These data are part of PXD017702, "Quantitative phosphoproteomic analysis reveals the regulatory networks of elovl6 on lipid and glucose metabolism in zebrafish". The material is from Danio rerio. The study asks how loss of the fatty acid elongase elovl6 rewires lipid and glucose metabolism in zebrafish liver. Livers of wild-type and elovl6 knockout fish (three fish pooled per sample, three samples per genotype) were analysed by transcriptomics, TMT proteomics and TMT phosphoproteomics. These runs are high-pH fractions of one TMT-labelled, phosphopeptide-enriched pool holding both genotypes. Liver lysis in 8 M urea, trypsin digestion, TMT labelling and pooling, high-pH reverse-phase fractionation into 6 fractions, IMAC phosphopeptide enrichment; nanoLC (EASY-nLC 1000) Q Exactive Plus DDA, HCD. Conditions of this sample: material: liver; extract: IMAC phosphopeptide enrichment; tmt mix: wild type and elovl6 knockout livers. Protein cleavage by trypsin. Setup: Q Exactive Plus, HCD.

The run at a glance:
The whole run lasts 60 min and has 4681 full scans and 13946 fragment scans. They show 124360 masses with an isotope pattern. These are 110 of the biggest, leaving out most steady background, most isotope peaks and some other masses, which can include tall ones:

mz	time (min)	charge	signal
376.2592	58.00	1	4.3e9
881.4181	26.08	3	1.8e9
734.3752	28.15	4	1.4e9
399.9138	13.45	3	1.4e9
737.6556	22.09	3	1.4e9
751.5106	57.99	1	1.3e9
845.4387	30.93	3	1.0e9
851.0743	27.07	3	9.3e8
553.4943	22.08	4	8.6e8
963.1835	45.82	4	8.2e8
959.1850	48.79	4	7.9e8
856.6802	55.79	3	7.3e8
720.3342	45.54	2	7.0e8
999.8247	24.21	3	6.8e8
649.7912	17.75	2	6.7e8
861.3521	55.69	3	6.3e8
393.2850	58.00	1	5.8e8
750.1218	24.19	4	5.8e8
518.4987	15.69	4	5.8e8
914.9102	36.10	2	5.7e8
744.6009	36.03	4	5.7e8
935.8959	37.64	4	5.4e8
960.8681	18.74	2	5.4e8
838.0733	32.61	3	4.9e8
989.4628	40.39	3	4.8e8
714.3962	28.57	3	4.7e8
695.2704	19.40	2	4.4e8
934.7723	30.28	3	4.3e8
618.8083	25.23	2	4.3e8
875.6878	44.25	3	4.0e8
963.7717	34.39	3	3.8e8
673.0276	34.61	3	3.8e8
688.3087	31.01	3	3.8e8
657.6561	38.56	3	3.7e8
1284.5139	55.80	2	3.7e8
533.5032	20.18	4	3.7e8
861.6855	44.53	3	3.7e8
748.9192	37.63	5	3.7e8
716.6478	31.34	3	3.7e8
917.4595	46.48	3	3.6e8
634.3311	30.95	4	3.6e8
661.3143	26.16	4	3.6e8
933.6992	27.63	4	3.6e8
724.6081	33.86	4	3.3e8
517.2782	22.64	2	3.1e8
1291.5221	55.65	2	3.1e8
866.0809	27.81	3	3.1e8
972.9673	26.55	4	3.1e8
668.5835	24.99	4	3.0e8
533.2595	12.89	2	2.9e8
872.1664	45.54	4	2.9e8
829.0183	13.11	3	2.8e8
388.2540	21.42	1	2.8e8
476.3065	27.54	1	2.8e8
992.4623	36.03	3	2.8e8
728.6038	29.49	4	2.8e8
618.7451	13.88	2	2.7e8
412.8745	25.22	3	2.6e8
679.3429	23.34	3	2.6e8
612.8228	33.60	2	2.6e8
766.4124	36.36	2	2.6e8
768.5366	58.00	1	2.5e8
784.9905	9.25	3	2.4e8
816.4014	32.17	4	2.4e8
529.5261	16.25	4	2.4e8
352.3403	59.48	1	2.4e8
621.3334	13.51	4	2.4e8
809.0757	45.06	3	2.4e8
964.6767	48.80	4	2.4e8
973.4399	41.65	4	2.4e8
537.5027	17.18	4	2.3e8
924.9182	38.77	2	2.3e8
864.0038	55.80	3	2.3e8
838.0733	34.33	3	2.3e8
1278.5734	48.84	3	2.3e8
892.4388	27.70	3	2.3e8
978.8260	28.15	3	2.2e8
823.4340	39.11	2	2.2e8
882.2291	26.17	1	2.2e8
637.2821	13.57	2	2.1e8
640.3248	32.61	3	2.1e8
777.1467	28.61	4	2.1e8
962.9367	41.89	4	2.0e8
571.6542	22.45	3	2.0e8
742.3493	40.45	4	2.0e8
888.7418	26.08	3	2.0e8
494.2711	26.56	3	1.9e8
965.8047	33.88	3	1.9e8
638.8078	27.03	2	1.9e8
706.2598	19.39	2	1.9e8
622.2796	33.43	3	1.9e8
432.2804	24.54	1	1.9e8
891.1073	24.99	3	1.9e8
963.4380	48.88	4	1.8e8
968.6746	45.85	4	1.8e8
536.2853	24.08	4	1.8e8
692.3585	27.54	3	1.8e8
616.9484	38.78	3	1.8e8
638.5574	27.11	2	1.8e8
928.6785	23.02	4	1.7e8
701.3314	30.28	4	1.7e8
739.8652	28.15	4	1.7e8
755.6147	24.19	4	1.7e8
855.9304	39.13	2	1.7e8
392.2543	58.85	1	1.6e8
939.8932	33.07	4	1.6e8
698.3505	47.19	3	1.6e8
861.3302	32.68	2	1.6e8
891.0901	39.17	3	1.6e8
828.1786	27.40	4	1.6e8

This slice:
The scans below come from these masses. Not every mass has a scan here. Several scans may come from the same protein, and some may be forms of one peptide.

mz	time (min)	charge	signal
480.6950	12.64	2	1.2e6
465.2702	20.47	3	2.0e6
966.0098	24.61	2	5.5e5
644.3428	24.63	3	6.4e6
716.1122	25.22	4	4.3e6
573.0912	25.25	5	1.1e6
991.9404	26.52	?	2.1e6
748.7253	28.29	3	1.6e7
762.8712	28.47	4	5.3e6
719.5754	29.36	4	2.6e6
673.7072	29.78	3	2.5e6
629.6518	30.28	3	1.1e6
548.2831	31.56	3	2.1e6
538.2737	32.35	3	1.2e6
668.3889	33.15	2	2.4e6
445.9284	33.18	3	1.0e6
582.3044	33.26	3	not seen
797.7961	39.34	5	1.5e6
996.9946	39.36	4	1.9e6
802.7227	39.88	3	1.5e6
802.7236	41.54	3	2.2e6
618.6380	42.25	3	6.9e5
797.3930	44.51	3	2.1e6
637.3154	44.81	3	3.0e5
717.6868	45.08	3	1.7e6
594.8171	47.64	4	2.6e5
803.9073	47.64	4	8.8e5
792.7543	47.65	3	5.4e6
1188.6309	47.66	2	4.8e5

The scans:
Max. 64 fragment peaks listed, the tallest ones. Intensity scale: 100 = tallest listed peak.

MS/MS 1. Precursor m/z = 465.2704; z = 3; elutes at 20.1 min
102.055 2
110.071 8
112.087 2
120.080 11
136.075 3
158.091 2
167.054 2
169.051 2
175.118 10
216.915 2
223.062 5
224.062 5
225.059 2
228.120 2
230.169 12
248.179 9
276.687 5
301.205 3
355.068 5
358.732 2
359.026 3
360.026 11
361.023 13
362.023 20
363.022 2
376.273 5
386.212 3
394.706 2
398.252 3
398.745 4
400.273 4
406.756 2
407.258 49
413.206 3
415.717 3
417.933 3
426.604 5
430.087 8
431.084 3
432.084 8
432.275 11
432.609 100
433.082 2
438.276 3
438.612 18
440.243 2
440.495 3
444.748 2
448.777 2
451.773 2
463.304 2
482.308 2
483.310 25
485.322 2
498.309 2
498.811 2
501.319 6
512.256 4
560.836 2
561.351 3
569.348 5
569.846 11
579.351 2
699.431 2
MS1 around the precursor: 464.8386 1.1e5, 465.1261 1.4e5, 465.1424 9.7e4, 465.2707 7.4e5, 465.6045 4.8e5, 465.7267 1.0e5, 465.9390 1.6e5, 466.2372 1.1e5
Top hit: [TMT6plex]-AVT[Phospho]PPSK[TMT6plex]R
P(correct): 75%
Protein: Serine/threonine-protein kinase N2 (pkn2, A7MBL8), if the peptide is right
Annotation:
y_1 175.118
y_4++ 358.732
y_5++ 407.258
b_1 301.205
b_2 400.273
y_1-NH3 158.091
y_4-NH3 699.431
y_5-H2O++ 398.252
y_5-NH3++ 398.745
y_6-H3PO4++ 448.777
y_7-H3PO4++ 498.309
b_3-H3PO4 483.310
b_7-H3PO4++ 561.351
prec-H3PO4+++ 432.609
imm R-NH3 112.087
tag ion 230.169
y_7-H3PO4++ isotope 498.811

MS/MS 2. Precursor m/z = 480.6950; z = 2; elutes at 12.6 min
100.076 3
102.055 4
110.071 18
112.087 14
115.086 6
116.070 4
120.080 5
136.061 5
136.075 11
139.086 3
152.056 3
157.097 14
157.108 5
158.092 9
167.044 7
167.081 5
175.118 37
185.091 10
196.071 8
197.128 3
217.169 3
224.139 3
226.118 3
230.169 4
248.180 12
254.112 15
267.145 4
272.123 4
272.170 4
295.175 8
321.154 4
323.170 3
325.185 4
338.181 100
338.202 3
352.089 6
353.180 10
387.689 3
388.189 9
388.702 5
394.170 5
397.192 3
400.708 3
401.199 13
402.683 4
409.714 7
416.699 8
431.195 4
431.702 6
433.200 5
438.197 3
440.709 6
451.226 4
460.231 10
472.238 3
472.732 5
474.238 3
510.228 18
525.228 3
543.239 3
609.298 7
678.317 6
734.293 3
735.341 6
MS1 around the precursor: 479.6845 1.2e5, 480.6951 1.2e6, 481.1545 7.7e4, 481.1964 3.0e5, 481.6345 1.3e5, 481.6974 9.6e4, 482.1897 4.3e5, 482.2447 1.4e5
Top hit: unknown

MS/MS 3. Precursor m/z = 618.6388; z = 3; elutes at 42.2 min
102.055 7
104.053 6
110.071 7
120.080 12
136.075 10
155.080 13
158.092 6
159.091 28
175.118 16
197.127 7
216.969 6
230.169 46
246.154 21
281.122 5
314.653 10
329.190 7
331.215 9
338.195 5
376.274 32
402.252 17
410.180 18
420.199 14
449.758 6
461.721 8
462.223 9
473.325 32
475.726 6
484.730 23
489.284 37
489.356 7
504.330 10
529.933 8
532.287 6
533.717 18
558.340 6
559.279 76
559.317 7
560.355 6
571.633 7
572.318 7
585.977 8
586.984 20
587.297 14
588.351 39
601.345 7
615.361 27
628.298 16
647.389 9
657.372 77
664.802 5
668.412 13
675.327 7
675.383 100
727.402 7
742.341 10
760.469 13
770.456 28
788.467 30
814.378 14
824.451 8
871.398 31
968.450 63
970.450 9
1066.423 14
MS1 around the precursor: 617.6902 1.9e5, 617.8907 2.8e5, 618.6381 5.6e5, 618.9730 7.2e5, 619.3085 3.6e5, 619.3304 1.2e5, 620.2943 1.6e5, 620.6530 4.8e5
Top hit: [TMT6plex]-TASVSLPGWS[Phospho]PSEAR
P(correct): 99%
Protein: Serine/threonine-protein kinase N2 (pkn2, A7MBL8)
Annotation:
y_1 175.118
y_2 246.154
y_4 462.223
y_5 559.279
y_9 1066.423
y_9++ 533.717
b_1 331.215
b_2 402.252
b_3 489.284
b_4 588.351
b_5 675.383
b_6 788.467
y_1-NH3 158.092
y_6-H3PO4 628.298
y_6-H3PO4++ 314.653
y_7-H3PO4 814.378
y_8-H3PO4 871.398
y_9-H3PO4 968.450
y_9-H3PO4++ 484.730
b_5-H2O 657.372
b_6-H2O 770.456
a_4 560.355
a_5 647.389
a_6 760.469
prec-H3PO4+++ 585.977
int(PG) 155.080
imm E 102.055
imm W 159.091
tag ion 230.169

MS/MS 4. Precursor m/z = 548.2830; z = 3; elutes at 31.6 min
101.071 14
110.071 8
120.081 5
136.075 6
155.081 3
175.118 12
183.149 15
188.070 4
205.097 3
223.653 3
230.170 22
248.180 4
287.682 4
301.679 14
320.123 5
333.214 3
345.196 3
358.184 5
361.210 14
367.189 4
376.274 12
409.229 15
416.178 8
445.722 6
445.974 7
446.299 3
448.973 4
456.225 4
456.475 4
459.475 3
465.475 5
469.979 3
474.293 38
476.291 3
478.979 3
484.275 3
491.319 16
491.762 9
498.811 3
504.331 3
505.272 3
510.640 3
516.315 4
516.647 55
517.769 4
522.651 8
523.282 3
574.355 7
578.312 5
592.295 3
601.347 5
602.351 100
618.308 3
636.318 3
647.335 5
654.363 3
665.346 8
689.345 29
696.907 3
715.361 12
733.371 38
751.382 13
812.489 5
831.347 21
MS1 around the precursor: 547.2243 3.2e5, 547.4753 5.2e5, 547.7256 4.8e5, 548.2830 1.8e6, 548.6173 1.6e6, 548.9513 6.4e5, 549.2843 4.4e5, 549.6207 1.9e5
Top hit: [TMT6plex]-MIQPLPGTS[Phospho]PHR
P(correct): 90%
Other possibilities: [TMT6plex]-MIQPLPGT[Phospho]SPHR [5%]
Too few site-determining ions to place the modification firmly.
Protein: Pleckstrin homology domain-containing family N member 1 (plekhn1, E7FEZ0)
Annotation (top candidate):
y_1 175.118
y_3 409.229
y_7 831.347
y_7++ 416.178
b_1 361.210
b_2 474.293
b_3 602.351
b_5 812.489
y_6-H3PO4 636.318
y_7-H3PO4 733.371
y_7-H3PO4++ 367.189
a_1 333.214
a_2 446.299
a_3 574.355
int(PG) 155.081
imm Q 101.071
imm H 110.071
tag ion 230.170

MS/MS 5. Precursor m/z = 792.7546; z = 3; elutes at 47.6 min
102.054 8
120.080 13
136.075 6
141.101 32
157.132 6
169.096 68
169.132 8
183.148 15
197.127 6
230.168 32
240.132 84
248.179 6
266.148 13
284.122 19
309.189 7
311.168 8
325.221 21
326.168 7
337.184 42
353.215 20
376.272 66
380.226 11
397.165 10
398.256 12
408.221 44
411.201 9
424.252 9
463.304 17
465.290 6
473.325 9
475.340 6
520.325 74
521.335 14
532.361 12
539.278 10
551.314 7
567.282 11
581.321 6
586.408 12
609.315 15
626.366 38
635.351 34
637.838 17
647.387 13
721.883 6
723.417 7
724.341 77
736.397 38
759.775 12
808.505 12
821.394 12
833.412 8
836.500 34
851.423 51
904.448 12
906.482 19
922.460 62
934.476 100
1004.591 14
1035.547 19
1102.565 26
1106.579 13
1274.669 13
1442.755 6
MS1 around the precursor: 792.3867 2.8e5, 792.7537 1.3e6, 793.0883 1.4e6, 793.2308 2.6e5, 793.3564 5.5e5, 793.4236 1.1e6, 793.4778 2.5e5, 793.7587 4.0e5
Top hit: [TMT6plex]-S[Phospho]VIDPIPAPAAIADTDGSK[TMT6plex]
P(correct): 99%
Protein: non-specific serine/threonine protein kinase (pak2a, Q6DG42)
Annotation:
y_1 376.272
y_2 463.304
y_3 520.325
y_4 635.351
y_5 736.397
y_6 851.423
y_7 922.460
y_8 1035.547
y_9 1106.579
y_11 1274.669
y_11++ 637.838
y_13 1442.755
y_13++ 721.883
b_1 397.165
b_3 609.315
b_4 724.341
b_5 821.394
b_6 934.476
b_8 1102.565
y_6-H2O 833.412
y_7-H2O 904.448
b_2-H3PO4 398.256
b_4-H3PO4 626.366
b_5-H3PO4 723.417
b_6-H3PO4 836.500
b_8-H3PO4 1004.591
a_3 581.321
a_6 906.482
int(PA-CO) 141.101
int(PA) 169.096
int(APA) 240.132
int(PAP) 266.148
int(APAA) 311.168
int(IDP) 326.168
int(PAPA) 337.184
int(PAAI) 353.215
int(PAPAA) 408.221
int(PAAIA) 424.252
int(PAAIAD) 539.278
tag ion 230.168

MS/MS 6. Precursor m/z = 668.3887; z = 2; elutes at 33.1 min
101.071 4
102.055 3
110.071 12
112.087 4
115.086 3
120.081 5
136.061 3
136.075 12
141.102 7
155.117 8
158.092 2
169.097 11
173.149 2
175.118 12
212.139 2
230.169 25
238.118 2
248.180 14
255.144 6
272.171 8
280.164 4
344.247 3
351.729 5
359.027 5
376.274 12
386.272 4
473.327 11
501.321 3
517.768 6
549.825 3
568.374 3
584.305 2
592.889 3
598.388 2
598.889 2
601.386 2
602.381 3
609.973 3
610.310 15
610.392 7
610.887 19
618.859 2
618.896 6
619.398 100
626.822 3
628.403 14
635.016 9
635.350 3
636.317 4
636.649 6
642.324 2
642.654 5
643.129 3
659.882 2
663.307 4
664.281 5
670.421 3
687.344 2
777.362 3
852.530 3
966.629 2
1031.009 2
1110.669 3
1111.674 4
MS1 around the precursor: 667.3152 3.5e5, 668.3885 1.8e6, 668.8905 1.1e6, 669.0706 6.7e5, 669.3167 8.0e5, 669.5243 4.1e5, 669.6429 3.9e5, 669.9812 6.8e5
Top hit: [TMT6plex]-RIS[Phospho]IATIPR
P(correct): 95%
Protein: Inositol 1,4,5-triphosphate receptor associated 2 (irag2, Q5RHB5)
Annotation:
y_1 175.118
y_2 272.171
y_6 670.421
b_1 386.272
y_1-NH3 158.092
y_2-NH3 255.144
y_8-H3PO4 852.530
b_3-H3PO4 568.374
b_7-H3PO4 966.629
prec-H3PO4++ 619.398
prec-NH3++ 659.882
imm R-NH3 112.087
tag ion 230.169

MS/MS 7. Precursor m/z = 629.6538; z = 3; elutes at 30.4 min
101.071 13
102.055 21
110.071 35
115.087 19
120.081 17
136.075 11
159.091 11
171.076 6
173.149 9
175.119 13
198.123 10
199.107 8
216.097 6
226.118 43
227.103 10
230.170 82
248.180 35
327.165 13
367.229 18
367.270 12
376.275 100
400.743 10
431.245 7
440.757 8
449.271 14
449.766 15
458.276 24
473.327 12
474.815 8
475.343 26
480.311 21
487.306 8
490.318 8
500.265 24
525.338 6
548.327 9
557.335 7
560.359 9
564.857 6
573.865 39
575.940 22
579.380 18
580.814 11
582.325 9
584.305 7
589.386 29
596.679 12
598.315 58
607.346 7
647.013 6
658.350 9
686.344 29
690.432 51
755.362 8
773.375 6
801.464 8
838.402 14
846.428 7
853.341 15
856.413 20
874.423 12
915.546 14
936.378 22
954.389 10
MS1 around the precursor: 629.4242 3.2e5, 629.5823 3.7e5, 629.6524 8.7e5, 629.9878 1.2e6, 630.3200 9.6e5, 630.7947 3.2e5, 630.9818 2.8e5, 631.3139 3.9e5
Top hit: [TMT6plex]-SNS[Phospho]WSTPQTNVK[TMT6plex]
P(correct): 95%
Protein: Pleckstrin homology domain-containing family N member 1 (plekhn1, E7FEZ0)
Annotation:
y_1 376.275
y_2 475.343
y_3 589.386
y_4 690.432
y_6 915.546
y_6++ 458.276
b_2 431.245
y_5-NH3 801.464
y_5-H2O++ 400.743
y_6-H2O++ 449.271
y_6-NH3++ 449.766
b_3-H3PO4 500.265
b_4-H3PO4 686.344
b_5-H3PO4 773.375
b_5-H2O 853.341
b_6-H3PO4 874.423
b_6-H2O 954.389
int(TPQ) 327.165
imm Q 101.071
imm W 159.091
tag ion 230.170

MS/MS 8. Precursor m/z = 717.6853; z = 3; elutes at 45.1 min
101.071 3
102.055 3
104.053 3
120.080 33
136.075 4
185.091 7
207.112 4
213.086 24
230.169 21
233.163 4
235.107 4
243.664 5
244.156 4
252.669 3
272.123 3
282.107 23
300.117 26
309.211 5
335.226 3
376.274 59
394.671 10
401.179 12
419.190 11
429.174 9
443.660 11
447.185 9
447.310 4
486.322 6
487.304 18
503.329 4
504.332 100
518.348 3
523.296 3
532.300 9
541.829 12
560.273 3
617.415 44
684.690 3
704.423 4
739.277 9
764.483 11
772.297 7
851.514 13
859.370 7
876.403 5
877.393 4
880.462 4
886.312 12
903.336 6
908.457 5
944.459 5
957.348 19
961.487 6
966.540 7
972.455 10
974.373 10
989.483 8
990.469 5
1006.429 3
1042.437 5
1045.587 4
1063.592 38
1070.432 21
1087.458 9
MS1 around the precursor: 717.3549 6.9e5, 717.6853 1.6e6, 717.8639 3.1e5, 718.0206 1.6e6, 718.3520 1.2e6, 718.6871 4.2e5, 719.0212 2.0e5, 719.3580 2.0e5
Top hit: no peptide assigned

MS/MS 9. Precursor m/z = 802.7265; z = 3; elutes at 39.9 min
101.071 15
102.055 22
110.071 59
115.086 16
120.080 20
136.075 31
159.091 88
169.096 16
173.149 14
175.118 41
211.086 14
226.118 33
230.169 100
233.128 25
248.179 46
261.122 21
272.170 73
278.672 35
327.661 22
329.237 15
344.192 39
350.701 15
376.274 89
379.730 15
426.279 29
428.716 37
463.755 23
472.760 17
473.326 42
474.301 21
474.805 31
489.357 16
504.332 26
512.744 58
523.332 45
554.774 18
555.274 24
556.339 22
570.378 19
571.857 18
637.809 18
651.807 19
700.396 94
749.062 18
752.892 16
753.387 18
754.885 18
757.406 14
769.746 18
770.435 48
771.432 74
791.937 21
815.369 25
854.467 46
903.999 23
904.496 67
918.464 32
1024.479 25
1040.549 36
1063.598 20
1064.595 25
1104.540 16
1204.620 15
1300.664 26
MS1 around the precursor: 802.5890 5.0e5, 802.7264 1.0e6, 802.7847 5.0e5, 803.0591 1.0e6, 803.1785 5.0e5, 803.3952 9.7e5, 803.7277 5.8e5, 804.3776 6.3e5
Top hit: [TMT6plex]-RST[Phospho]MVGTPYWM[Oxidation]APEVVTR
P(correct): 55%
Other possibilities: [TMT6plex]-RS[Phospho]TMVGTPYWM[Oxidation]APEVVTR [45%]
Too few site-determining ions to place the modification firmly.
Protein: non-specific serine/threonine protein kinase (pak2a, Q6DG42)
Annotation (top candidate):
y_1 175.118
y_4 474.301
y_6 700.396
y_6++ 350.701
y_7 771.432
y_8 918.464
y_9 1104.540
b_3++ 327.661
b_9++ 651.807
y_8-CH4SO 854.467
y_9-CH4SO 1040.549
y_11-CH4SO 1300.664
b_3-H3PO4 556.339
b_3-H3PO4++ 278.672
b_4-H3PO4++ 344.192
b_7-H2O 1024.479
b_7-H3PO4++ 472.760
b_7-H2O++ 512.744
b_9-H3PO4 1204.620
imm E 102.055
imm Y 136.075
imm W 159.091
tag ion 230.169

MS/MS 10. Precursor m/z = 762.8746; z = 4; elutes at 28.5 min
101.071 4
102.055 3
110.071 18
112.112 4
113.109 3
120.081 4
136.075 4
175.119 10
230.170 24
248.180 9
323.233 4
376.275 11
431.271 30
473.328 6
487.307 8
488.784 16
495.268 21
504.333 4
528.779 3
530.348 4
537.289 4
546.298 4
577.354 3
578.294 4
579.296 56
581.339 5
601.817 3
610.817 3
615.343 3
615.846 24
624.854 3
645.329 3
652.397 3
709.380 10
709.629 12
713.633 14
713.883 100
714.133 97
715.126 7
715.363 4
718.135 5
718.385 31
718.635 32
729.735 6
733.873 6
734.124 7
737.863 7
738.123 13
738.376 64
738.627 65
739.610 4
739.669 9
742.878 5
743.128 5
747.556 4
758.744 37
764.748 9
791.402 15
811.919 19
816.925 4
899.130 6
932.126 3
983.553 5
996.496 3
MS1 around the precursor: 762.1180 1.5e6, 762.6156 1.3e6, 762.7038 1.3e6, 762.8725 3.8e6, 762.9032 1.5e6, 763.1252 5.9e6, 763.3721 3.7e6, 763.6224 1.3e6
Top hit: [TMT6plex]-FSDPQK[TMT6plex]S[Phospho]PVHS[Phospho]EDDSELK[TMT6plex]R
P(correct): 99%
Protein: Palm2 and akap2 fusion isoform X1 (palm2akap2, A0AB32U0R7)
Annotation:
y_1 175.119
y_3++ 323.233
y_5++ 431.271
y_6++ 488.784
y_7++ 546.298
y_8++ 610.817
b_3 579.296
b_6++ 581.339
y_7-H2O++ 537.289
y_8-H2O++ 601.817
y_9-H3PO4++ 645.329
y_12-H3PO4++ 811.919
b_7-H3PO4++ 615.846
prec-H3PO4++++ 738.376
imm Q 101.071
imm E 102.055
imm H 110.071
imm F 120.081
tag ion 230.170
prec-H3PO4++++ isotope 738.627

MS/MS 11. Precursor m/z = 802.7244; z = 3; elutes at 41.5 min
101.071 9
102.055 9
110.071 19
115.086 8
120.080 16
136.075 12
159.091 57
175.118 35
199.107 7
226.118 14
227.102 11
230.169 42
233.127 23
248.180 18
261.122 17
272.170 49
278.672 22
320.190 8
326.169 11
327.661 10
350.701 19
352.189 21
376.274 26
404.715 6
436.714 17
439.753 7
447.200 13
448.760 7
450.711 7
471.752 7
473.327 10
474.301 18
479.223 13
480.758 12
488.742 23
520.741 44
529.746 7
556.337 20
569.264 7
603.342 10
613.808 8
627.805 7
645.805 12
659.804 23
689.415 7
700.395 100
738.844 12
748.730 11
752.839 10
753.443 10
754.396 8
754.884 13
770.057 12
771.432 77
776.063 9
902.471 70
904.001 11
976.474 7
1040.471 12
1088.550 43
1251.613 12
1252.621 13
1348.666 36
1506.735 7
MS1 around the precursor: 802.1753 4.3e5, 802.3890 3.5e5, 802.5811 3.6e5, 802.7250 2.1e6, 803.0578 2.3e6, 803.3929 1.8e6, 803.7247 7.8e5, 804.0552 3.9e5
Top hit: [TMT6plex]-RS[Phospho]TM[Oxidation]VGTPYWMAPEVVTR
P(correct): 50%
Other possibilities: [TMT6plex]-RST[Phospho]M[Oxidation]VGTPYWMAPEVVTR [50%]
Too few site-determining ions to place the modification firmly.
Protein: non-specific serine/threonine protein kinase (pak2a, Q6DG42)
Annotation (top candidate):
y_1 175.118
y_4 474.301
y_5 603.342
y_6 700.395
y_6++ 350.701
y_7 771.432
y_8 902.471
y_9 1088.550
y_10 1251.613
y_11 1348.666
y_13 1506.735
b_3++ 327.661
b_5++ 450.711
b_6++ 479.223
b_7++ 529.746
b_9++ 659.804
b_10++ 752.839
b_3-H3PO4 556.337
b_3-H3PO4++ 278.672
b_4-H3PO4++ 352.189
b_7-H2O 1040.471
b_7-H3PO4++ 480.758
b_7-H2O++ 520.741
b_8-H2O++ 569.264
prec-H3PO4+++ 770.057
int(TP) 199.107
int(PE) 227.102
int(PY-CO) 233.127
int(PY) 261.122
int(PEV) 326.169
int(PYW) 447.200
imm E 102.055
imm Y 136.075
imm W 159.091
tag ion 230.169
y_10 isotope 1252.621

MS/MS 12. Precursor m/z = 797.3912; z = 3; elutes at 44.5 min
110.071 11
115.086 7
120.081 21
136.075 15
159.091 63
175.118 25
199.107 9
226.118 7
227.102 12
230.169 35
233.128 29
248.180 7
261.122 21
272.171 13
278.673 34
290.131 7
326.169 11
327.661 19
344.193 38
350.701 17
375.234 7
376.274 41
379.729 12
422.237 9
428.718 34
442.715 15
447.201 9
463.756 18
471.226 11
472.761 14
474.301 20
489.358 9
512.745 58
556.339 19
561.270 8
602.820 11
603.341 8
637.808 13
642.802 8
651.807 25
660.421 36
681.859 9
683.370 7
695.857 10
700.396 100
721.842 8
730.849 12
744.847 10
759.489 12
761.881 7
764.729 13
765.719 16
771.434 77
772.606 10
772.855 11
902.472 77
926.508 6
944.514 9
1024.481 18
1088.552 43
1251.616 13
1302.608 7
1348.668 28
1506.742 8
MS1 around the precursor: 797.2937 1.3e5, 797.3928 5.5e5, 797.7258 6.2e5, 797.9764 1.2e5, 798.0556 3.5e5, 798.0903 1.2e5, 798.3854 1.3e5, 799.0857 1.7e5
Top hit: [TMT6plex]-RST[Phospho]MVGTPYWMAPEVVTR
P(correct): 60%
Other possibilities: [TMT6plex]-RS[Phospho]TMVGTPYWMAPEVVTR [40%]
Too few site-determining ions to place the modification firmly.
Protein: non-specific serine/threonine protein kinase (pak2a, Q6DG42)
Annotation (top candidate):
y_1 175.118
y_3 375.234
y_4 474.301
y_5 603.341
y_6 700.396
y_6++ 350.701
y_7 771.434
y_8 902.472
y_9 1088.552
y_10 1251.616
y_11 1348.668
y_13 1506.742
b_3++ 327.661
b_5++ 442.715
b_6++ 471.226
b_9 1302.608
b_9++ 651.807
b_10++ 744.847
y_6-NH3 683.370
b_3-H3PO4 556.339
b_3-H3PO4++ 278.673
b_4-H3PO4++ 344.193
b_6-H3PO4++ 422.237
b_7-H3PO4 944.514
b_7-H2O 1024.481
b_7-H3PO4++ 472.761
b_7-H2O++ 512.745
b_8-H2O++ 561.270
b_9-H3PO4++ 602.820
b_9-H2O++ 642.802
b_10-H3PO4++ 695.857
prec-H3PO4+++ 764.729
int(TP) 199.107
int(PE) 227.102
int(PY-CO) 233.128
int(PY) 261.122
int(PEV) 326.169
int(PYW) 447.201
imm Y 136.075
imm W 159.091
tag ion 230.169

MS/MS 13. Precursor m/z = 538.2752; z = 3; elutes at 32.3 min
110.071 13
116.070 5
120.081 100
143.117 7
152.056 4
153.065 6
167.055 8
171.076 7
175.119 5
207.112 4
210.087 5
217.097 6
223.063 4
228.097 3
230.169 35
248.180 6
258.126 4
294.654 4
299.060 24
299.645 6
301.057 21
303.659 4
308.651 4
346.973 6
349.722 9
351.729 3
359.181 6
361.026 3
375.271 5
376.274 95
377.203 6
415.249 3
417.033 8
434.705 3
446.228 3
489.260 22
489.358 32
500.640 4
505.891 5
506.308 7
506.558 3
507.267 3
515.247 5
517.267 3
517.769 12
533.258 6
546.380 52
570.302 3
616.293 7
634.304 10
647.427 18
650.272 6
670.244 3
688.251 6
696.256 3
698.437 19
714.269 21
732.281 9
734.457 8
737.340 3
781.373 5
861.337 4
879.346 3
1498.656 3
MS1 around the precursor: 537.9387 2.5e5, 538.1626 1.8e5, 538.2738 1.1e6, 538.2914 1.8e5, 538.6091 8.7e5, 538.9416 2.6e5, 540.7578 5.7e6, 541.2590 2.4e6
Top hit: [TMT6plex]-M[Oxidation]S[Phospho]STFSTGIK[TMT6plex]
P(correct): 80%
Other possibilities: [TMT6plex]-M[Oxidation]SS[Phospho]TFSTGIK[TMT6plex] [15%]
Too few site-determining ions to place the modification firmly.
Protein: non-specific serine/threonine protein kinase (pak2a, Q6DG42)
Annotation (top candidate):
y_1 376.274
y_2 489.358
y_3 546.380
y_4 647.427
y_5 734.457
b_1 377.203
b_4 732.281
b_5 879.346
b_2-H3PO4 446.228
b_3-H3PO4 533.258
b_4-H3PO4 634.304
b_4-H2O 714.269
b_5-H3PO4 781.373
b_5-H2O 861.337
imm F 120.081
tag ion 230.169

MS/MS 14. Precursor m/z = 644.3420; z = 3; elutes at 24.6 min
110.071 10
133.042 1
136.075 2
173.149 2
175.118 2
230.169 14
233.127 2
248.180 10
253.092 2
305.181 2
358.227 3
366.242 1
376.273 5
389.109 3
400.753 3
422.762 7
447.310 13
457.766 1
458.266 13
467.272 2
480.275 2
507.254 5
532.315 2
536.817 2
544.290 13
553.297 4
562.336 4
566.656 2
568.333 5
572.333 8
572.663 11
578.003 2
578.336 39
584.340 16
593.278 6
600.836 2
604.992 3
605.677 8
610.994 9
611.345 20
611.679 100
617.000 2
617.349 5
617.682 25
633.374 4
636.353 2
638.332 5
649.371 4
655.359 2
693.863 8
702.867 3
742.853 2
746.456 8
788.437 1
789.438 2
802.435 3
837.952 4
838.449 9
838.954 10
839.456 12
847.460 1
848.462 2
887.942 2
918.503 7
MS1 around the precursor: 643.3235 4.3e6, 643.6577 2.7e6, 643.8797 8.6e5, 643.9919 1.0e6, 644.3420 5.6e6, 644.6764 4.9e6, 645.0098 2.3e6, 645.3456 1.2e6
Top hit: [TMT6plex]-GSK[TMT6plex]S[Phospho]DGDLADAK[TMT6plex]
P(correct): 90%
Other possibilities: [TMT6plex]-GS[Phospho]K[TMT6plex]SDGDLADAK[TMT6plex] [10%]
Too few site-determining ions to place the modification firmly.
Protein: Ligand of Numb protein X 2b isoform X1 (lnx2b, A0AC58H6I1)
Annotation (top candidate):
y_1 376.273
y_2 447.310
y_3 562.336
y_4 633.374
y_5 746.456
y_7 918.503
b_3++ 366.242
b_5++ 507.254
b_7++ 593.278
b_10++ 742.853
b_4-H3PO4++ 400.753
b_5-H3PO4++ 458.266
b_7-H3PO4++ 544.290
b_8-H3PO4++ 600.836
b_9-H3PO4++ 636.353
b_10-H3PO4++ 693.863
prec-H3PO4+++ 611.679
prec-H2O+++ 638.332
tag ion 230.169

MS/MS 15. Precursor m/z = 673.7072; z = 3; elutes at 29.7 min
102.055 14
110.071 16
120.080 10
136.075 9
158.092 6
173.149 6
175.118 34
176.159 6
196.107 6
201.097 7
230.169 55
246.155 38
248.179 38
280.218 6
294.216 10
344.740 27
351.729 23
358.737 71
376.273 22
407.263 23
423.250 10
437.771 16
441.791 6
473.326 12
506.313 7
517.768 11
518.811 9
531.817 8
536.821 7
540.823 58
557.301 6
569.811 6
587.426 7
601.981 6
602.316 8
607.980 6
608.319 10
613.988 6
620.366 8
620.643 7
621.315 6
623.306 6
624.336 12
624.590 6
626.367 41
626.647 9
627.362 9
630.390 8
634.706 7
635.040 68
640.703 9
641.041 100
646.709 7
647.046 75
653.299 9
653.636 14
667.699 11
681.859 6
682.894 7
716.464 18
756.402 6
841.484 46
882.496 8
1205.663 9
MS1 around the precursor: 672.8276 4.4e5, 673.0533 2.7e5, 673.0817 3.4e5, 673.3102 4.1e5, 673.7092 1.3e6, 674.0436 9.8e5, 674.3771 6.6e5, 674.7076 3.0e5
Top hit: [TMT6plex]-K[TMT6plex]EPPTS[Phospho]PNSALIAR
P(correct): 98%
Protein: Nuclear receptor coactivator 1 isoform X1 (ncoa1, A0A8M9PTD7)
Annotation:
y_1 175.118
y_2 246.155
y_6 630.390
y_8 841.484
b_1 587.426
b_1++ 294.216
b_2 716.464
b_2++ 358.737
b_3++ 407.263
b_5++ 506.313
y_1-NH3 158.092
y_12-H3PO4 1205.663
b_6-H3PO4++ 540.823
prec-H3PO4+++ 641.041
prec-H2O+++ 667.699
imm E 102.055
tag ion 230.169

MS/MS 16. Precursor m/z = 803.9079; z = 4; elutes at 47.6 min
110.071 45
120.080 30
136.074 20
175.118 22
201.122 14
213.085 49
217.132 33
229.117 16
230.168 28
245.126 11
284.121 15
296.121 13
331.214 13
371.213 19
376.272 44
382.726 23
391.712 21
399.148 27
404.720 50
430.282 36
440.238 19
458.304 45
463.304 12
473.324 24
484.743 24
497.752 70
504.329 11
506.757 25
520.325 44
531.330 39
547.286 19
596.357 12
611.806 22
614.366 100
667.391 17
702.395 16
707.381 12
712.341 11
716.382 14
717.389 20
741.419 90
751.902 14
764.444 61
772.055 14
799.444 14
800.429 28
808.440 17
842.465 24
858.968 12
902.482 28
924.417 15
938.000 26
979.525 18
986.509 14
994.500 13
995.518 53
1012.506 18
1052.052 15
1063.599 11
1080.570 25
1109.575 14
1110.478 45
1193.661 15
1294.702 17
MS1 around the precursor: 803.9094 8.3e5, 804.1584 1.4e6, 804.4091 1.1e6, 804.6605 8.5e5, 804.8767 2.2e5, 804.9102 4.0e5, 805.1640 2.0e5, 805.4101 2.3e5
Top hit: [TMT6plex]-TVTT[Phospho]PDADLDASTLAHTLTHTPADAVLR
P(correct): 99%
Protein: Aminoacyl tRNA synthase complex-interacting multifunctional protein 2 (aimp2, Q7T3C0)
Annotation:
y_1 175.118
y_4 458.304
y_7 741.419
y_7++ 371.213
y_8 842.465
y_9 979.525
y_10 1080.570
y_11 1193.661
y_12 1294.702
y_13++ 716.382
y_14++ 751.902
y_15++ 808.440
y_16++ 858.968
y_17++ 902.482
y_18++ 938.000
y_19++ 995.518
y_20++ 1052.052
y_21++ 1109.575
b_1 331.214
b_2 430.282
b_3 531.330
b_4 712.341
b_6 924.417
b_8 1110.478
y_13-H2O++ 707.381
y_15-H2O++ 799.444
y_19-H2O++ 986.509
b_4-H3PO4 614.366
b_8-H3PO4 1012.506
int(VT) 201.122
int(PD) 213.085
int(DL) 229.117
int(PDA) 284.121
int(PDAD) 399.148
imm H 110.071
tag ion 230.168

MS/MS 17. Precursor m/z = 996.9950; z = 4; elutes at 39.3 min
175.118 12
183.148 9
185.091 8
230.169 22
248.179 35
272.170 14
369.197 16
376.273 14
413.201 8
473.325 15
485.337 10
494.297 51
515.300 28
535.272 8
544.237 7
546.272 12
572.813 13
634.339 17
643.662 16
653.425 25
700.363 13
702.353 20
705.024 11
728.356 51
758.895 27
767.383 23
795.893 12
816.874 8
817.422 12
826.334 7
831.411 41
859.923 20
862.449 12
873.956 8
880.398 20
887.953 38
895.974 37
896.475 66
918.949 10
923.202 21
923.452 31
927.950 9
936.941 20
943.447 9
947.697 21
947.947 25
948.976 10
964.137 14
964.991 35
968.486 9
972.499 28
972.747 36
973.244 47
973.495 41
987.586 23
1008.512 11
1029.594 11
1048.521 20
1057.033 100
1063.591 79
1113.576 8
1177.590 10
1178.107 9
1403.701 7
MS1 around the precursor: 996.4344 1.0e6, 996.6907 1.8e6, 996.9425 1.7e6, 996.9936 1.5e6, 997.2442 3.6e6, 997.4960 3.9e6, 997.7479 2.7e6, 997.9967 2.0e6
Top hit: [TMT6plex]-VRPAPPAS[Phospho]PC[Carbamidomethyl]SSDGALPSPLSDLGSDDSGGAQRPK[TMT6plex]
P(correct): 98%
Protein: Palm2 and akap2 fusion isoform X1 (palm2akap2, A0AB32U0R7)
Annotation:
y_1 376.273
y_2 473.325
y_8 1029.594
y_8++ 515.300
y_9++ 572.813
y_12 1403.701
y_12++ 702.353
y_13++ 758.895
y_15++ 859.923
y_17++ 964.991
y_17+++ 643.662
y_18++ 1008.512
y_19++ 1057.033
y_19+++ 705.024
y_20++ 1113.576
b_2 485.337
b_4 653.425
b_15++ 880.398
b_16++ 936.941
y_19-NH3++ 1048.521
b_8-H3PO4 987.586
b_8-H3PO4++ 494.297
b_13-H3PO4++ 767.383
b_14-H3PO4++ 795.893
b_15-H3PO4++ 831.411
b_16-H3PO4++ 887.953
prec-H3PO4++++ 972.499
int(PS) 185.091
int(PLSD) 413.201
tag ion 230.169
prec-H3PO4++++ isotope 972.747

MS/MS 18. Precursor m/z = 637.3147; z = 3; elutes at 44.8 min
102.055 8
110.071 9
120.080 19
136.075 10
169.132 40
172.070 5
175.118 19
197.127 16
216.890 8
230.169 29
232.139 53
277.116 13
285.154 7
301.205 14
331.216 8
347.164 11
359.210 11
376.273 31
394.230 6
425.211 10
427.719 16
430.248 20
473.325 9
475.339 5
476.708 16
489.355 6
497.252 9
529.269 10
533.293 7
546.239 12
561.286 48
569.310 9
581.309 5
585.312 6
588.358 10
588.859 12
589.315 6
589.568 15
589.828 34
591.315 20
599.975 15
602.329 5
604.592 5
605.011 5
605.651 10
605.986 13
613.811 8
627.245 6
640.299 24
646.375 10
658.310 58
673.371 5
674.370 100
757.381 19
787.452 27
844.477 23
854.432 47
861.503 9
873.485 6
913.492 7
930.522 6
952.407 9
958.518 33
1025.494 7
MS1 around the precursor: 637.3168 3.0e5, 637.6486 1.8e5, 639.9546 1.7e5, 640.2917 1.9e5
Top hit: [TMT6plex]-EAMLLGNPVES[Phospho]IDGR
P(correct): 99%
Protein: MARVEL domain-containing 2a (marveld2a, F1QIE2)
Annotation:
y_1 175.118
y_2 232.139
y_3 347.164
y_5 627.245
y_8 952.407
y_8++ 476.708
b_1 359.210
b_2 430.248
b_3 561.286
b_4 674.370
b_5 787.452
b_6 844.477
b_7 958.518
y_5-H3PO4 529.269
y_6-H3PO4 658.310
y_7-H3PO4 757.381
y_8-H3PO4 854.432
y_8-H3PO4++ 427.719
y_10-H3PO4 1025.494
a_1 331.216
a_3 533.293
a_4 646.375
a_7 930.522
int(PV-CO) 169.132
int(GN) 172.070
int(PV) 197.127
int(LGN) 285.154
imm E 102.055
tag ion 230.169

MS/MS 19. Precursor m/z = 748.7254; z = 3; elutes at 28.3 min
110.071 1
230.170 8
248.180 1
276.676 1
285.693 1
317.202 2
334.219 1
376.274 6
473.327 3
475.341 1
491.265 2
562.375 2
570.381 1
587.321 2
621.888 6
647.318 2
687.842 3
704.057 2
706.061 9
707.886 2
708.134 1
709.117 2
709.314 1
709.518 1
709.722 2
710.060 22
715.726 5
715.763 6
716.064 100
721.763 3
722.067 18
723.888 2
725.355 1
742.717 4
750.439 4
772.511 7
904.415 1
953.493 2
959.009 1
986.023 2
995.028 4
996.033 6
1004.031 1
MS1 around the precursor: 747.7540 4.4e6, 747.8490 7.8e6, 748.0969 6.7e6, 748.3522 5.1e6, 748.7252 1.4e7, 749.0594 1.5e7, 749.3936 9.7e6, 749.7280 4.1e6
Top hit: [TMT6plex]-SSSSS[Phospho]QESLNRPLSVK[TMT6plex]
P(correct): 55%
Other possibilities: [TMT6plex]-SSSS[Phospho]SQESLNRPLSVK[TMT6plex] [40%]
Too few site-determining ions to place the modification firmly.
Protein: CLIP-associating protein 1a isoform X22 (clasp1a, A0AB32U1F3)
Annotation (top candidate):
y_1 376.274
y_2 475.341
y_3 562.375
y_5 772.511
y_9++ 621.888
y_11++ 750.439
b_1 317.202
b_3 491.265
b_5-H3PO4 647.318
b_7-H3PO4 904.415
b_11-H3PO4++ 687.842
prec-H3PO4+++ 716.064
prec-H2O+++ 742.717
tag ion 230.170

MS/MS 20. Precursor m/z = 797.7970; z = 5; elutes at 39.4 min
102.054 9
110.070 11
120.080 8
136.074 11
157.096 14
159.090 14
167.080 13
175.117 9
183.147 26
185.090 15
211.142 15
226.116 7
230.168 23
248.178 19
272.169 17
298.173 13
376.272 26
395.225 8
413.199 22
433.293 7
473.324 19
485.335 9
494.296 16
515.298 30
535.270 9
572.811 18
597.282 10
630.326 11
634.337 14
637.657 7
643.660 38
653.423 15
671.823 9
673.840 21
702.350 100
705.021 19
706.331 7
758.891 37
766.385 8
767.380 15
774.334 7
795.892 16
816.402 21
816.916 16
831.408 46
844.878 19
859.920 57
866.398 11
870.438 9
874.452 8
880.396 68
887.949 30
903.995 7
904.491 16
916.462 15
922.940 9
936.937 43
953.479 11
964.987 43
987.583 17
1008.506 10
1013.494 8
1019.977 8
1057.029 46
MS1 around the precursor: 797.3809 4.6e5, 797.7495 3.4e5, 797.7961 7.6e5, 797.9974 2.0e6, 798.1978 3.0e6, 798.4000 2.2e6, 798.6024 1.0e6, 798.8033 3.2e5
The same neutral mass as scan 17, at another charge and at about the same time. Shared peaks include scan 17's y_12++, y_13++, y_15++, y_17++, y_17+++, y_18++, y_19++ and y_19+++.
Top hit: [TMT6plex]-VRPAPPAS[Phospho]PC[Carbamidomethyl]SSDGALPSPLSDLGSDDSGGAQRPK[TMT6plex]
P(correct): 99%
Protein: Palm2 and akap2 fusion isoform X1 (palm2akap2, A0AB32U0R7)
Annotation:
y_1 376.272
y_2 473.324
y_8++ 515.298
y_9++ 572.811
y_10++ 630.326
y_11++ 673.840
y_12++ 702.350
y_13++ 758.891
y_14++ 816.402
y_15++ 859.920
y_16++ 916.462
y_17++ 964.987
y_17+++ 643.660
y_18++ 1008.506
y_19++ 1057.029
y_19+++ 705.021
b_2 485.335
b_4 653.423
b_10++ 671.823
b_14++ 844.878
b_15++ 880.396
b_16++ 936.937
b_8-H3PO4 987.583
b_8-H3PO4++ 494.296
b_11-H2O++ 706.331
b_13-H3PO4++ 767.380
b_14-H3PO4++ 795.892
b_15-H3PO4++ 831.408
b_16-H3PO4++ 887.949
b_18-H2O++ 1019.977
int(PS-CO) 157.096
int(PS-H2O) 167.080
int(LP-CO) 183.147
int(PS) 185.090
int(LP) 211.142
int(LPS) 298.173
int(LPSP) 395.225
int(PLSD) 413.199
int(PSPLSD) 597.282
tag ion 230.168

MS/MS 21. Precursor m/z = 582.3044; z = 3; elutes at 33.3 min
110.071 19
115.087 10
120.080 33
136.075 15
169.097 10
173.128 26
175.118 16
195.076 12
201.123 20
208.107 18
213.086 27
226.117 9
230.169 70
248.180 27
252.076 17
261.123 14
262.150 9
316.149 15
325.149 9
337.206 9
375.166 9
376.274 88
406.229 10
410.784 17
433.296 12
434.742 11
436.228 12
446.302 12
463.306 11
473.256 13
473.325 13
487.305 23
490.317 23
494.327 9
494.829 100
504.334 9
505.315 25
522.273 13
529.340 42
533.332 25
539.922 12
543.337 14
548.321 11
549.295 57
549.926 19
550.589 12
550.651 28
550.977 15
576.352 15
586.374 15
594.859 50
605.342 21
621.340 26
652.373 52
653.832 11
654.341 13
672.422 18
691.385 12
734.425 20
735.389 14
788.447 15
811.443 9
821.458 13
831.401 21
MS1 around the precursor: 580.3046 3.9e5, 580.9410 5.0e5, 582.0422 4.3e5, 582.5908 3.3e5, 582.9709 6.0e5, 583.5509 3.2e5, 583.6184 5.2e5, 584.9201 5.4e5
Top hit: [Acetyl]-TSLDMS[Phospho]PASK[TMT6plex]K[TMT6plex]
P(correct): 99%
Protein: Proteasome activator complex subunit 1 (psme1, Q9PTH5)
Annotation:
y_1 376.274
y_3++ 410.784
y_4++ 446.302
y_5++ 494.829
y_6-H3PO4++ 529.340
y_7-H3PO4++ 594.859
y_8-H3PO4++ 652.373
b_2-H2O 213.086
int(SLD) 316.149
tag ion 230.169

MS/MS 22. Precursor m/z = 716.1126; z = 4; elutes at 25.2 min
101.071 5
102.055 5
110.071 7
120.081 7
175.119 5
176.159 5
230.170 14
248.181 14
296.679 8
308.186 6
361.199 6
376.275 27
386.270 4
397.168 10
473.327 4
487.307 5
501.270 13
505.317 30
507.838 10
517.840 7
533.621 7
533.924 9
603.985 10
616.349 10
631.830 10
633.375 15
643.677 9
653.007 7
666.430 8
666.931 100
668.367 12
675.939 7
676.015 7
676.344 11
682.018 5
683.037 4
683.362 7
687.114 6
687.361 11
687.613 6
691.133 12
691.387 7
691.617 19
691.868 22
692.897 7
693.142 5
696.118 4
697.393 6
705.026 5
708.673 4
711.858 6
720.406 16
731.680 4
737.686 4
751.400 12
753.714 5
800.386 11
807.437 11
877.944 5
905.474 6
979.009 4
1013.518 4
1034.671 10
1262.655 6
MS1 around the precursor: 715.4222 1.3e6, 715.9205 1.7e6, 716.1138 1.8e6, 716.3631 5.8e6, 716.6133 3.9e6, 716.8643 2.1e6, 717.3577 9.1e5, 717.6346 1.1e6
Top hit: [TMT6plex]-RHS[Phospho]EYMK[TMT6plex]EPPGGFSSQEK[TMT6plex]
P(correct): 99%
Protein: Ligand of Numb protein X 2b isoform X1 (lnx2b, A0AC58H6I1)
Annotation:
y_1 376.275
y_2 505.317
y_3 633.375
y_4 720.406
y_5 807.437
y_10 1262.655
y_10++ 631.830
b_1 386.270
b_8++ 800.386
b_8+++ 533.924
y_2-H2O 487.307
y_3-NH3 616.349
y_3-H2O++ 308.186
y_14-NH3++ 1013.518
b_3-H3PO4++ 296.679
b_4-H3PO4++ 361.199
b_8-H3PO4++ 751.400
b_12-H3PO4++ 905.474
b_13-H3PO4++ 979.009
prec-H3PO4++++ 691.617
prec-NH3++++ 711.858
imm Q 101.071
imm E 102.055
imm H 110.071
imm F 120.081
tag ion 230.170
prec-H3PO4++++ isotope 691.868

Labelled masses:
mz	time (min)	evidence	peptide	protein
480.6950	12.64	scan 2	unlabelled	-
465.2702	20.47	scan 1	[TMT6plex]-AVT[Phospho]PPSK[TMT6plex]R (uncertain)	pkn2, if the peptide is right
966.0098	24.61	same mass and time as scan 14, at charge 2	[TMT6plex]-GSK[TMT6plex]S[Phospho]DGDLADAK[TMT6plex] (site uncertain)	lnx2b
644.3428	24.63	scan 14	[TMT6plex]-GSK[TMT6plex]S[Phospho]DGDLADAK[TMT6plex] (site uncertain)	lnx2b
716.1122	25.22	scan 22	[TMT6plex]-RHS[Phospho]EYMK[TMT6plex]EPPGGFSSQEK[TMT6plex]	lnx2b
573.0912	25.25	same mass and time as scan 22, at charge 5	[TMT6plex]-RHS[Phospho]EYMK[TMT6plex]EPPGGFSSQEK[TMT6plex]	lnx2b
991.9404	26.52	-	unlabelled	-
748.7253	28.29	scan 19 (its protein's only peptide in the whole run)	[TMT6plex]-SSSSS[Phospho]QESLNRPLSVK[TMT6plex] (site uncertain)	clasp1a (rests on one peptide)
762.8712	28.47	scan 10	[TMT6plex]-FSDPQK[TMT6plex]S[Phospho]PVHS[Phospho]EDDSELK[TMT6plex]R	palm2akap2
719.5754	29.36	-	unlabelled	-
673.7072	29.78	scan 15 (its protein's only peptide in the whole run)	[TMT6plex]-K[TMT6plex]EPPTS[Phospho]PNSALIAR	ncoa1 (rests on one peptide)
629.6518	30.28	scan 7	[TMT6plex]-SNS[Phospho]WSTPQTNVK[TMT6plex]	plekhn1
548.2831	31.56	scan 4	[TMT6plex]-MIQPLPGTS[Phospho]PHR (site uncertain)	plekhn1
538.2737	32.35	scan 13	[TMT6plex]-M[Oxidation]S[Phospho]STFSTGIK[TMT6plex] (site uncertain)	pak2a
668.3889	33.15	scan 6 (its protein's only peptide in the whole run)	[TMT6plex]-RIS[Phospho]IATIPR	irag2 (rests on one peptide)
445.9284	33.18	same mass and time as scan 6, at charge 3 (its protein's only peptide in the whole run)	[TMT6plex]-RIS[Phospho]IATIPR	irag2 (rests on one peptide)
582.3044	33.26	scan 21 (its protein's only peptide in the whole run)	[Acetyl]-TSLDMS[Phospho]PASK[TMT6plex]K[TMT6plex]	psme1 (rests on one peptide)
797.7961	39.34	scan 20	[TMT6plex]-VRPAPPAS[Phospho]PC[Carbamidomethyl]SSDGALPSPLSDLGSDDSGGAQRPK[TMT6plex]	palm2akap2
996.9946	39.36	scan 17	[TMT6plex]-VRPAPPAS[Phospho]PC[Carbamidomethyl]SSDGALPSPLSDLGSDDSGGAQRPK[TMT6plex]	palm2akap2
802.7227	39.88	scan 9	[TMT6plex]-RST[Phospho]MVGTPYWM[Oxidation]APEVVTR (site uncertain)	pak2a
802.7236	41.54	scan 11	[TMT6plex]-RS[Phospho]TM[Oxidation]VGTPYWMAPEVVTR (site uncertain)	pak2a
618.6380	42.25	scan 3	[TMT6plex]-TASVSLPGWS[Phospho]PSEAR	pkn2
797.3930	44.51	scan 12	[TMT6plex]-RST[Phospho]MVGTPYWMAPEVVTR (site uncertain)	pak2a
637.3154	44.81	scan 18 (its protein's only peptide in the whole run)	[TMT6plex]-EAMLLGNPVES[Phospho]IDGR	marveld2a (rests on one peptide)
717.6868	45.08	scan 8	unlabelled	-
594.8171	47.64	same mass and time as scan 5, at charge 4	[TMT6plex]-S[Phospho]VIDPIPAPAAIADTDGSK[TMT6plex]	pak2a
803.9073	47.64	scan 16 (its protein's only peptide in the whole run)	[TMT6plex]-TVTT[Phospho]PDADLDASTLAHTLTHTPADAVLR	aimp2 (rests on one peptide)
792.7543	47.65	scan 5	[TMT6plex]-S[Phospho]VIDPIPAPAAIADTDGSK[TMT6plex]	pak2a
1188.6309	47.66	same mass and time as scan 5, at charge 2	[TMT6plex]-S[Phospho]VIDPIPAPAAIADTDGSK[TMT6plex]	pak2a

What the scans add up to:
- Scans 4 and 7: 2 peptides of Pleckstrin homology domain-containing family N member 1 (plekhn1, E7FEZ0). These scans cover residues 494-505 and 669-680 of its 700 residues.
- Scans 5, 9, 11, 12 and 13: 3 peptides of non-specific serine/threonine protein kinase (pak2a, Q6DG42). These scans cover residues 18-27, 190-208 and 393-410 of its 517 residues.
- Scans 10, 17 and 20: 2 peptides of Palm2 and akap2 fusion isoform X1 (palm2akap2, A0AB32U0R7). These scans cover residues 448-466 and 1169-1203 of its 1274 residues.
- Scans 14 and 22: 2 peptides of Ligand of Numb protein X 2b isoform X1 (lnx2b, A0AC58H6I1). These scans cover residues 156-167 and 435-452 of its 678 residues.